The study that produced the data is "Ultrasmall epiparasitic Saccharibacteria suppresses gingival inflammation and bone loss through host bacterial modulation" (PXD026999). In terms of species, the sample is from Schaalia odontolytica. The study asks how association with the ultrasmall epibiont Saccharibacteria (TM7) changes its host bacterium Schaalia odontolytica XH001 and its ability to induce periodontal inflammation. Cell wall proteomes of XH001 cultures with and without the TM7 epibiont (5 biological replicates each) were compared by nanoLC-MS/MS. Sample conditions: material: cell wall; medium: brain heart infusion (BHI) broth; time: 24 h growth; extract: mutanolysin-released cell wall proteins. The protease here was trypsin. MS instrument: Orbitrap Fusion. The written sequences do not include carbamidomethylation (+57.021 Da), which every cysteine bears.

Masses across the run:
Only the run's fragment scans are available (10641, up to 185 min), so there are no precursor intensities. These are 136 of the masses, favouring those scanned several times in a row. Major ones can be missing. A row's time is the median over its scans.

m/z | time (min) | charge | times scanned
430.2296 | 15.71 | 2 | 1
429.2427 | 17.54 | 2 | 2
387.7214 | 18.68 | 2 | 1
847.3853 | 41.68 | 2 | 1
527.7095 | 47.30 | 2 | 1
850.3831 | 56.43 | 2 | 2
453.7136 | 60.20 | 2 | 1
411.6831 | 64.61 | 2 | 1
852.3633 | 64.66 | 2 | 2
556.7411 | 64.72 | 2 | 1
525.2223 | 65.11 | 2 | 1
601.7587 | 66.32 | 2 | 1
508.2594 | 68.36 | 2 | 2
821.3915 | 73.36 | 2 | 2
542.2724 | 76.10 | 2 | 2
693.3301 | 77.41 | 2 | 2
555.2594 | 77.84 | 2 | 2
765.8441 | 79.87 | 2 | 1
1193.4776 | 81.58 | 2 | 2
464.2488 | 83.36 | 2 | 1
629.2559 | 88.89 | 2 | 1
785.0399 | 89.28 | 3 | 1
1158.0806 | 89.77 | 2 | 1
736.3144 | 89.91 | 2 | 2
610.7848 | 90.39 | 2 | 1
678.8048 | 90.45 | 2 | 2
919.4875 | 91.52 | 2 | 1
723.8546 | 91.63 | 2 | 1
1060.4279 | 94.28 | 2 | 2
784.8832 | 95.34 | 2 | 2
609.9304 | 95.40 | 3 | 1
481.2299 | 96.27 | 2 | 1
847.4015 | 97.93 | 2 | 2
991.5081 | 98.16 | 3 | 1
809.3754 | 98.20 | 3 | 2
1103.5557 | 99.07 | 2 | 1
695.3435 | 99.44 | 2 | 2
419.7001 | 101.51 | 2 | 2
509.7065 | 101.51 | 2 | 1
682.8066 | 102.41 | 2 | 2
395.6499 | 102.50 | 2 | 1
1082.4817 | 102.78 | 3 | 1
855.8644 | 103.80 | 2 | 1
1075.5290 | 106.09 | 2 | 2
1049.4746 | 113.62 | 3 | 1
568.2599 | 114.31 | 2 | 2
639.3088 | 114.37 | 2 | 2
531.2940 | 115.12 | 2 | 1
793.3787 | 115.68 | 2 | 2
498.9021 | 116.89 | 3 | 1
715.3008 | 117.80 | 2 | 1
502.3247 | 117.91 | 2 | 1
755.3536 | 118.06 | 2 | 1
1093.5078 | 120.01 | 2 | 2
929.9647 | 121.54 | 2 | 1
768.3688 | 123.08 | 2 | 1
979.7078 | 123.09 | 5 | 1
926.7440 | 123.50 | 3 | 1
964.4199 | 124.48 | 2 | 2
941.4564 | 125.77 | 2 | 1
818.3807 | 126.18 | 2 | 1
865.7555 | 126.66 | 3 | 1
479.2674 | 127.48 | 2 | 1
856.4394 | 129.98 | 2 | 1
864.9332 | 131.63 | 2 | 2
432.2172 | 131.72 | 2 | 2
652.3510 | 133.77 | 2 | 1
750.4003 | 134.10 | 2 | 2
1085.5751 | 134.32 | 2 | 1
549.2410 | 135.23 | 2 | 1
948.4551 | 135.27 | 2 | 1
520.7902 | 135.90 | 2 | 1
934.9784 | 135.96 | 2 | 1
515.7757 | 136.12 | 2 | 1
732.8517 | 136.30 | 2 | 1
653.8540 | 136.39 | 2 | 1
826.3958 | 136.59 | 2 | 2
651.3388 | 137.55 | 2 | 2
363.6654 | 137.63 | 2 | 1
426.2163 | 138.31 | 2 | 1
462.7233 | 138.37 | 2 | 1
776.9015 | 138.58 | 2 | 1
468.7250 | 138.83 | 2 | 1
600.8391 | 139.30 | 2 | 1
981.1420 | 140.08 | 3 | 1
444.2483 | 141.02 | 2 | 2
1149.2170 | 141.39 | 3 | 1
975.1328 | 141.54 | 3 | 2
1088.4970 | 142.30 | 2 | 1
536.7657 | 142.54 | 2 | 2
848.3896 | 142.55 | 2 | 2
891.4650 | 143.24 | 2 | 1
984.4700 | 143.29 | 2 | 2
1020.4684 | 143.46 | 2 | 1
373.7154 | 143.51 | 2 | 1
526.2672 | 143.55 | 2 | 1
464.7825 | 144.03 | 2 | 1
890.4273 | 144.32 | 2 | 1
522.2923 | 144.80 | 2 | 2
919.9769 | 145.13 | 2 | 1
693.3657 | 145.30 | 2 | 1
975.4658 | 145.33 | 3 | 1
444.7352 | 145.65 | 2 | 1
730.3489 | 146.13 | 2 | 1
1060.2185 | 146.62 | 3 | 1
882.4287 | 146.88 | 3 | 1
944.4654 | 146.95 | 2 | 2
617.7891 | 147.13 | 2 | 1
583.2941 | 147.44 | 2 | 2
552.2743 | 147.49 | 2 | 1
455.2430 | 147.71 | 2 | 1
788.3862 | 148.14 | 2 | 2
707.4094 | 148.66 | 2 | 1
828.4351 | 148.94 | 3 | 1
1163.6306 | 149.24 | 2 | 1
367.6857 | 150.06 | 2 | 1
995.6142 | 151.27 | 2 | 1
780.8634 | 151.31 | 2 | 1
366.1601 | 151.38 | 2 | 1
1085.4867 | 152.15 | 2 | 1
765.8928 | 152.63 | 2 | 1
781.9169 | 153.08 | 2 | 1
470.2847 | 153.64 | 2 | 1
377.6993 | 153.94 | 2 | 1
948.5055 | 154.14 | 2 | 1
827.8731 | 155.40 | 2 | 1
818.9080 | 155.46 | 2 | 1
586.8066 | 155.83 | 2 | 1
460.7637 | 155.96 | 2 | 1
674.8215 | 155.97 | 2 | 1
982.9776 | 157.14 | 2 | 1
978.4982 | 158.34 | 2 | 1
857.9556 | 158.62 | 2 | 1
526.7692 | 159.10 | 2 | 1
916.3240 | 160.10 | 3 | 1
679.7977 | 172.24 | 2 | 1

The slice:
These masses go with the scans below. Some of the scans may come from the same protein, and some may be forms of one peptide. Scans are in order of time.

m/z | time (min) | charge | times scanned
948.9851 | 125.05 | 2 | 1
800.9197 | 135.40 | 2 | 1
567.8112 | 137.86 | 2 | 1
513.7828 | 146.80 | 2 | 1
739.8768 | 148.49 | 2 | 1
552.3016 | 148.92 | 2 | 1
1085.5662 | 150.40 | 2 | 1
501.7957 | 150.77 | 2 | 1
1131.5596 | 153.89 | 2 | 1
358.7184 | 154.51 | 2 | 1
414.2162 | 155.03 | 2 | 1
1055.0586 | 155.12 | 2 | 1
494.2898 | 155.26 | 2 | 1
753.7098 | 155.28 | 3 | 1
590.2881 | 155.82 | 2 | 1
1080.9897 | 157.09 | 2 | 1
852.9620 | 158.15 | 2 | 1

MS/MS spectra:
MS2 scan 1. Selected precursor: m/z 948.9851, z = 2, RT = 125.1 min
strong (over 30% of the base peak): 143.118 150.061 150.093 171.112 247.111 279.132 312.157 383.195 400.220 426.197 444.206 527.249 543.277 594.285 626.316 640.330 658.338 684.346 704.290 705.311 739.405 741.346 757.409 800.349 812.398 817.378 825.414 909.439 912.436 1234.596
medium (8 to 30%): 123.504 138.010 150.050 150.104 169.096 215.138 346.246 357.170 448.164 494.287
Fragment matches: 400.220: y4 | 825.414: y8 | 912.436: y9 +S | 215.138: b2 +TI | 658.338: b7 | 757.409: b8 +V | 383.195: y4-NH3 | 527.249: b6-H2O | 640.330: b7-H2O | 739.405: b8-H2O | 312.157: int PVD | 426.197: int PVDN | 594.285: int PVDNPA
Ranked matches:
1) TISGDALVVESPVDNPAVN (very likely, 90%)

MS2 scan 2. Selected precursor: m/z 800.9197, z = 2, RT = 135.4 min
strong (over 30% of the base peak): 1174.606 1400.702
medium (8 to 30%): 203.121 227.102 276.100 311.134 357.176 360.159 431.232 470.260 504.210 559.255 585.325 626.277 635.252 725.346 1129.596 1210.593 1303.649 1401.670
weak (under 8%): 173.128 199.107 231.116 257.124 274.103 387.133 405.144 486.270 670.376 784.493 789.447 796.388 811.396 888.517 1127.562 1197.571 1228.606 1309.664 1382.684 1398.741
Fragment matches: 789.447: y7 | 888.517: y8 +V | 1174.606: y12 | 1303.649: y13 +E | 1400.702: y14 +P | 1382.684: y14-H2O | 173.128: a2
Ranked matches:
1) SIPEGGGDVNINTVTK (likely, 75%)

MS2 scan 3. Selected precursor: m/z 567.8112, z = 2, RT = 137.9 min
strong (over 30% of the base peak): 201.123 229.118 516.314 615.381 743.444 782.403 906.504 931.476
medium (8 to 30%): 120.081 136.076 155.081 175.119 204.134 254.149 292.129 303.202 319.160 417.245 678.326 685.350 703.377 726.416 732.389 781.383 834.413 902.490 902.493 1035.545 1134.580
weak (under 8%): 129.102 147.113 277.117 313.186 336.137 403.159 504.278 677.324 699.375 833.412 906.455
Fragment matches: 147.113: y1 +K | 204.134: y2 +G | 303.202: y3 +V | 417.245: y4 +N | 516.314: y5 +V | 615.381: y6 +V | 743.444: y7 +Q | 906.504: y8 +Y | 1035.545: y9 +E | 229.118: b2 +VE | 129.102: y1-H2O | 726.416: y7-NH3 | 201.123: a2 | 292.129: int YQ | 313.186: int VVN | 136.076: immonium Y
Ranked matches:
1) VEYQVVNVGK (near certain, 99%)

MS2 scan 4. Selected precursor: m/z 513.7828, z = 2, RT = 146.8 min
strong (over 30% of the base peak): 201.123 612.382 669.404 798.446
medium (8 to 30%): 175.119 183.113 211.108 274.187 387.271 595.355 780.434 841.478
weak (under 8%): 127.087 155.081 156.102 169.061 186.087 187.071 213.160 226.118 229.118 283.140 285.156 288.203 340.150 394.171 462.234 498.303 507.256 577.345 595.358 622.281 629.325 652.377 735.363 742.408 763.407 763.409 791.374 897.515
Fragment matches: 175.119: y1 +R | 274.187: y2 +V | 387.271: y3 +L | 612.382: y5 +PQ | 669.404: y6 +G | 798.446: y7 +E | 897.515: y8 +V | 229.118: b2 +EV | 498.303: y4-NH3 | 595.355: y5-NH3 | 652.377: y6-NH3 | 780.434: y7-H2O | 211.108: b2-H2O | 340.150: b3-H2O | 622.281: b6-H2O | 735.363: b7-H2O | 201.123: a2 | 127.087: int GP-CO | 155.081: int GP | 169.061: int EG-H2O | 187.071: int EG | 213.160: int LV | 226.118: int PQ | 283.140: int GPQ
Ranked matches:
1) EVEGPQLVR (near certain, 99%)

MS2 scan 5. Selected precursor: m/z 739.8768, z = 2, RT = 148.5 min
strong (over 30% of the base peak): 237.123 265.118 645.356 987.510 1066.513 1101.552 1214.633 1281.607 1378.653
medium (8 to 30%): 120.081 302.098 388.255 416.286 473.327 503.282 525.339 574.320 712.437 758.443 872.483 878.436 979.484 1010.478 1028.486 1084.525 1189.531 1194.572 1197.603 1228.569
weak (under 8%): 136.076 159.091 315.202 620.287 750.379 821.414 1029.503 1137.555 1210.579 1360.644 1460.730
Fragment matches: 388.255: y4 | 503.282: y5 +D | 574.320: y6 +A | 645.356: y7 +A | 758.443: y8 +L | 872.483: y9 +N | 987.510: y10 +D | 1101.552: y11 +N | 1214.633: y12 +I | 265.118: b2 +TY | 1084.525: y11-NH3 | 1197.603: y12-NH3 | 237.123: a2 | 136.076: immonium Y
Ranked matches:
1) TYINDNLAADAGIK (near certain, 99%)

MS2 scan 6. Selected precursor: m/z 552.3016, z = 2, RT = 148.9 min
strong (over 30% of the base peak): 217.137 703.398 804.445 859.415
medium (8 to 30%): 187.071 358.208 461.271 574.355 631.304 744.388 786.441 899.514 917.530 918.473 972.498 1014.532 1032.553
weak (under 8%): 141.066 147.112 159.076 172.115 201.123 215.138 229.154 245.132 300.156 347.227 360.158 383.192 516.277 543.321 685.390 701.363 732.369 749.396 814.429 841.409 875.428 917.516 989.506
Fragment matches: 147.112: y1 +K | 347.227: y3 +TV | 461.271: y4 +N | 574.355: y5 +L | 703.398: y6 +E | 804.445: y7 +T | 917.530: y8 +L | 1032.553: y9 +D | 187.071: b2 +AD | 300.156: b3 +L | 229.154: y2-NH3 | 685.390: y6-H2O | 786.441: y7-H2O | 899.514: y8-H2O | 383.192: b4-H2O | 159.076: a2 | 201.123: int TV | 215.138: int LT
Ranked matches:
1) ADLTELNTVK (near certain, 99%)

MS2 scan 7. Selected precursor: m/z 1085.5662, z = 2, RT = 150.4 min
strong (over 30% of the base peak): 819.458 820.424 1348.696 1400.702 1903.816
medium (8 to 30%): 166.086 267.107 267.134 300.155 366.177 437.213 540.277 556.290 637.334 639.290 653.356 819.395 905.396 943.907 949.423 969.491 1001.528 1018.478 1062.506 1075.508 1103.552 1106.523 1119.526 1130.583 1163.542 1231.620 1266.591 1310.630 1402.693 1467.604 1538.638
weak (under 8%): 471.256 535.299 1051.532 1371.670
Fragment matches: 1400.702: y14 | 471.256: b5
Ranked matches:
1) ATQGLVSIPEGGGDVNINTVTK (toss-up, 60%)

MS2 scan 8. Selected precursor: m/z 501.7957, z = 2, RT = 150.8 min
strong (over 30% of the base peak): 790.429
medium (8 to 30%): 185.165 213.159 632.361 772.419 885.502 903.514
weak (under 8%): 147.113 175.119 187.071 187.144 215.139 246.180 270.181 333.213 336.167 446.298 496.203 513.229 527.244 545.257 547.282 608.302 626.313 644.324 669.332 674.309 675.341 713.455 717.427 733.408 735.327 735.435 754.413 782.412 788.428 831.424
Fragment matches: 147.113: y1 +K | 246.180: y2 +V | 333.213: y3 +S | 446.298: y4 +L | 632.361: y6 +GE | 733.408: y7 +T | 790.429: y8 +G | 903.514: y9 +L | 213.159: b2 +VL | 270.181: b3 +G | 772.419: y8-H2O | 885.502: y9-H2O | 185.165: a2 | 187.071: int GE
Ranked matches:
1) VLGTGELSVK (near certain, 99%)

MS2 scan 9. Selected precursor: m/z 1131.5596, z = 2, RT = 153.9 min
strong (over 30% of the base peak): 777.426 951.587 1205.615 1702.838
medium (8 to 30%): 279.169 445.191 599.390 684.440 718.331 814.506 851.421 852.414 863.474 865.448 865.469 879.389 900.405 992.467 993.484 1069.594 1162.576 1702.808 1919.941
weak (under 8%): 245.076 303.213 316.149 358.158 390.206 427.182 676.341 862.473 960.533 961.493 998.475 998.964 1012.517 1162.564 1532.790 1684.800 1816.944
Fragment matches: 390.206: y3 +QSR | 879.389: y8 | 992.467: y9 +I | 1162.564: y11 +GI | 1702.838: y17 | 316.149: b3 +SLD | 445.191: b4 +E | 1684.800: b17 | 427.182: b4-H2O | 358.158: int LDE
Ranked matches:
1) SLDELPDGGTIGIISDTAN(deam)QSR with an M+2 precursor (likely, 70%)

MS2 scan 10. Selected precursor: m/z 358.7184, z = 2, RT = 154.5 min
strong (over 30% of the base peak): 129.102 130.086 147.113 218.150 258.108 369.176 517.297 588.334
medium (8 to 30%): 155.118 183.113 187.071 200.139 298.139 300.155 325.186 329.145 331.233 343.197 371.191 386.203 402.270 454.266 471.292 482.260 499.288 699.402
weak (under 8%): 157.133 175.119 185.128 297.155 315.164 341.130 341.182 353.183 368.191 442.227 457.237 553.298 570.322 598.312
Fragment matches: 147.113: y1 +K | 218.150: y2 +A | 331.233: y3 +I | 402.270: y4 +A | 517.297: y5 +D | 588.334: y6 +A | 200.139: b2 +KA | 315.164: b3 +D | 386.203: b4 +A | 499.288: b5 +I | 570.322: b6 +A | 129.102: y1-H2O | 130.086: y1-NH3 | 183.113: b2-NH3 | 297.155: b3-H2O | 298.139: b3-NH3 | 368.191: b4-H2O | 369.176: b4-NH3 | 482.260: b5-NH3 | 553.298: b6-NH3 | 471.292: a5 | 157.133: int AI-CO | 185.128: int AI | 187.071: int AD | 258.108: int ADA | 300.155: int DAI | 371.191: int ADAI
Ranked matches:
1) KADAIAK (near certain, 99%)

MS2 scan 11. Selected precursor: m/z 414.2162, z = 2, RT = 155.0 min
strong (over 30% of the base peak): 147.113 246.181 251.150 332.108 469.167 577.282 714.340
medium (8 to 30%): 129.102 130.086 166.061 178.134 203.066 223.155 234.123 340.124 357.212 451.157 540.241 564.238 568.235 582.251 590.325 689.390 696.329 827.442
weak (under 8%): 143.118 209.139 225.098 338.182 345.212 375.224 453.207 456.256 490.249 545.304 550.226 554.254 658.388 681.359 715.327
Fragment matches: 147.113: y1 +K | 246.181: y2 +V | 375.224: y3 +E | 490.249: y4 +D | 577.282: y5 +S | 714.340: y6 +H | 251.150: b2 +LH | 338.182: b3 +S | 453.207: b4 +D | 582.251: b5 +E | 129.102: y1-H2O | 130.086: y1-NH3 | 357.212: y3-H2O | 696.329: y6-H2O | 564.238: b5-H2O | 223.155: a2 | 554.254: a5 | 203.066: int SD | 225.098: int HS | 332.108: int SDE | 340.124: int HSD | 469.167: int HSDE
Ranked matches:
1) LHSDEVK (near certain, 99%)

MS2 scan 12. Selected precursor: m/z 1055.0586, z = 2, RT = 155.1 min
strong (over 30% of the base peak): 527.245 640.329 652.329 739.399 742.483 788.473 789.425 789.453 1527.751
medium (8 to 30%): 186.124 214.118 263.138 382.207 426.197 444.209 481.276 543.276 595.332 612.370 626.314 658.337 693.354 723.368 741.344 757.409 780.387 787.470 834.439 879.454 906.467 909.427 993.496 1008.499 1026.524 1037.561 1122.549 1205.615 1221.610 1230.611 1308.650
Against scan 1, this peptide measures about 212.15 Da heavier. The peaks in common include that scan's b7 and b8. Shifted by that mass: scan 1's y4 to 612.370 (y6 here), y8 to 1037.561 (y10 here).
Fragment matches: 612.370: y6 | 1037.561: y10 | 658.337: b7 | 757.409: b8 +V | 527.245: b6-H2O | 640.329: b7-H2O | 739.399: b8-H2O
Ranked matches:
1) TISGDALVVESPVDNPAVNVL (toss-up, 60%)

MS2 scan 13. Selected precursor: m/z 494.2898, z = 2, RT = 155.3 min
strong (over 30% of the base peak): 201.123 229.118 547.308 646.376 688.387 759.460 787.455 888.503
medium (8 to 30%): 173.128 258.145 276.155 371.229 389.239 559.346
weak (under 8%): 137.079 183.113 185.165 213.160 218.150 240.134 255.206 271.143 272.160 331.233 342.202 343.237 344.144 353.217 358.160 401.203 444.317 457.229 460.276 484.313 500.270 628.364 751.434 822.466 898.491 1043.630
Fragment matches: 218.150: y2 +AK | 331.233: y3 +I | 444.317: y4 +L | 559.346: y5 +D | 688.387: y6 +E | 787.455: y7 +V | 888.503: y8 +T | 201.123: b2 +VT | 183.113: b2-H2O | 173.128: a2 | 342.202: int DLI | 344.144: int VED | 358.160: int EDL | 457.229: int VEDL
Ranked matches:
1) VTVEDLIAK (near certain, 99%)

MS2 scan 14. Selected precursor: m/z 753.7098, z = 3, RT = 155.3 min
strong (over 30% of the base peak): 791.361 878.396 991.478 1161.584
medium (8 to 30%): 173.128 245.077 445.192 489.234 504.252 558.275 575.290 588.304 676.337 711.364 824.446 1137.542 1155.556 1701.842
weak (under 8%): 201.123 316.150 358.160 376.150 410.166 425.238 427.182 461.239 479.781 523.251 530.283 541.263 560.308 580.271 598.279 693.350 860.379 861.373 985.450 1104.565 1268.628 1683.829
Fragment matches: 504.252: y4 | 575.290: y5 +A | 676.337: y6 +T | 791.361: y7 +D | 878.396: y8 +S | 991.478: y9 +I | 1104.565: y10 +I | 1161.584: y11 +G | 1701.842: y17 | 201.123: b2 +SL | 316.150: b3 +D | 445.192: b4 +E | 558.275: b5 +L | 985.450: b10 | 1155.556: b12 +IG | 1268.628: b13 +I | 860.379: y8-H2O | 861.373: y8-NH3 | 1683.829: y17-H2O | 427.182: b4-H2O | 1137.542: b12-H2O | 173.128: a2 | 530.283: a5 | 245.077: int DE | 358.160: int LDE | 541.263: int PDGGTI
Ranked matches:
1) SLDELPDGGTIGIISDTANQSR (near certain, 98%)

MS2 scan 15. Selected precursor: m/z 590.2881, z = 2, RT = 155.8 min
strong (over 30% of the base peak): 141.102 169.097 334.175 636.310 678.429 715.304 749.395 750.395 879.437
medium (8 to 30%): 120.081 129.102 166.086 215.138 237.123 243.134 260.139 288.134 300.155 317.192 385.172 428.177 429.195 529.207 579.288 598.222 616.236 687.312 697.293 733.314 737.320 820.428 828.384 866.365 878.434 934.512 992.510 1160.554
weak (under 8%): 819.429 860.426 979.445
Fragment matches: 166.086: y1 +F | 237.123: y2 +A | 334.175: y3 +P | 288.134: b2 +TW | 733.314: b7 | 529.207: b5-H2O | 616.236: b6-H2O | 715.304: b7-H2O | 828.384: b8-H2O | 260.139: a2 | 120.081: immonium F
Ranked matches:
1) TWSDGSVIPAF (very likely, 95%)

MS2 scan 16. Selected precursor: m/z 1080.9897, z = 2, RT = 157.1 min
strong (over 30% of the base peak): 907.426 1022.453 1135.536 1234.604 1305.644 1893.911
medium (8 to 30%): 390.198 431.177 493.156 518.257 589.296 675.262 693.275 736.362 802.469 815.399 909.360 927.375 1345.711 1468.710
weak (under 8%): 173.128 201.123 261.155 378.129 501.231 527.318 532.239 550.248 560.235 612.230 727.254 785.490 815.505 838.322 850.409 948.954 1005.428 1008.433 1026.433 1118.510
Fragment matches: 261.155: y3 +GGK | 390.198: y4 +E | 518.257: y5 +Q | 589.296: y6 +A | 736.362: y7 +F | 850.409: y8 +N | 907.426: y9 +G | 1022.453: y10 +N(deam) | 1135.536: y11 +I | 1234.604: y12 +V | 1305.644: y13 +A | 1468.710: y14 +Y | 201.123: b2 +SL | 431.177: b4 +DD | 693.275: b6 +FD | 927.375: b8 +YA | 1026.433: b9 +V | 501.231: y5-NH3 | 1005.428: y10-NH3 | 1118.510: y11-NH3 | 560.235: b5-H2O | 675.262: b6-H2O | 838.322: b7-H2O | 909.360: b8-H2O | 1008.433: b9-H2O | 173.128: a2 | 378.129: int DDF | 493.156: int DDFD
Ranked matches:
1) SLDDFDYAVIN(deam)GNFAQEGGK (near certain, 99%)

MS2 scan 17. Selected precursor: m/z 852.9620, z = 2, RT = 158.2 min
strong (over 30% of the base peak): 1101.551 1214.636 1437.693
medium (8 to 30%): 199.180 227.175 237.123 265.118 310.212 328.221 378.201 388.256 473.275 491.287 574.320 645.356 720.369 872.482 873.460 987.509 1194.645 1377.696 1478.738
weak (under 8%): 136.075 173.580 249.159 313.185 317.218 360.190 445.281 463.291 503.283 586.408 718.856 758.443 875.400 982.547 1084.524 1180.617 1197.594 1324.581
Relative to scan 5, this peptide measures about 226.17 Da heavier. The peaks in common include that scan's y5, y6, y7, y8, y9, y10, y11 and y12. Shifted by that mass: that scan's b2 to 491.287 (b4 here).
Fragment matches: 317.218: y3 +GIK | 388.256: y4 +A | 503.283: y5 +D | 574.320: y6 +A | 645.356: y7 +A | 758.443: y8 +L | 872.482: y9 +N | 987.509: y10 +D | 1101.551: y11 +N | 1214.636: y12 +I | 1377.696: y13 +Y | 1478.738: y14 +T | 227.175: b2 +IL | 328.221: b3 +T | 491.287: b4 +Y | 1084.524: y11-NH3 | 1197.594: y12-NH3 | 310.212: b3-H2O | 473.275: b4-H2O | 199.180: a2 | 463.291: a4 | 237.123: int TY-CO | 265.118: int TY | 360.190: int LTY-H2O | 378.201: int LTY | 136.075: immonium Y
Ranked matches:
1) ILTYINDNLAADAGIK (near certain, 99%)

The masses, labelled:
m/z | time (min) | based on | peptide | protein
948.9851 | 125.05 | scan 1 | TISGDALVVESPVDNPAVN | Lipoprotein (A0A0V8RZE3)
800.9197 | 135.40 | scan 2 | SIPEGGGDVNINTVTK (uncertain) | Lipoprotein (A0A0V8RZE3), if the peptide is right
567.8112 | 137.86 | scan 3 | VEYQVVNVGK | rplO
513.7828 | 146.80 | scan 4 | EVEGPQLVR | Lipoprotein (A0A0V8RZE3)
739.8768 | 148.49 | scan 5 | TYINDNLAADAGIK | Lipoprotein (A0A0V8RZE3)
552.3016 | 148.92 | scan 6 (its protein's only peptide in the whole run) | ADLTELNTVK | rpmF (rests on one peptide)
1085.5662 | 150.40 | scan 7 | ATQGLVSIPEGGGDVNINTVTK (uncertain) | Lipoprotein (A0A0V8RZE3), if the peptide is right
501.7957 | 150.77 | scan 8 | VLGTGELSVK | rplO
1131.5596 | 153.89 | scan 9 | SLDELPDGGTIGIISDTAN(deam)QSR with an M+2 precursor (uncertain) | Lipoprotein (A0A0V8RZE3), if the peptide is right
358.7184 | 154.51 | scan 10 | KADAIAK | Lipoprotein (A0A0V8RZE3)
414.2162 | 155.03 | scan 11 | LHSDEVK | Lipoprotein (A0A0V8RZE3)
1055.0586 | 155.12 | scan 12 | TISGDALVVESPVDNPAVNVL (uncertain) | Lipoprotein (A0A0V8RZE3), if the peptide is right
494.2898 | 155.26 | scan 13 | VTVEDLIAK | rplO
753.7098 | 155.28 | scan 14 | SLDELPDGGTIGIISDTANQSR | Lipoprotein (A0A0V8RZE3)
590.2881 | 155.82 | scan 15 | TWSDGSVIPAF | Lipoprotein (A0A0V8RZE3)
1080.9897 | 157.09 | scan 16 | SLDDFDYAVIN(deam)GNFAQEGGK | Lipoprotein (A0A0V8RZE3)
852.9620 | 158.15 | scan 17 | ILTYINDNLAADAGIK | Lipoprotein (A0A0V8RZE3)

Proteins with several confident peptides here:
- Scans 1, 4, 5, 10, 11, 14, 15, 16 and 17: 9 peptides of Lipoprotein (APY09_03585, A0A0V8RZE3). These scans cover residues 53-68, 131-152, 187-234, 244-250, 255-261 and 267-277 of its 277 residues. Scans 2, 7, 9 and 12 may belong here too.
- Scans 3, 8 and 13: 3 peptides of Large ribosomal subunit protein uL15 (rplO, A0A0V8RY60). These scans cover residues 80-89, 100-108 and 119-128 of its 154 residues.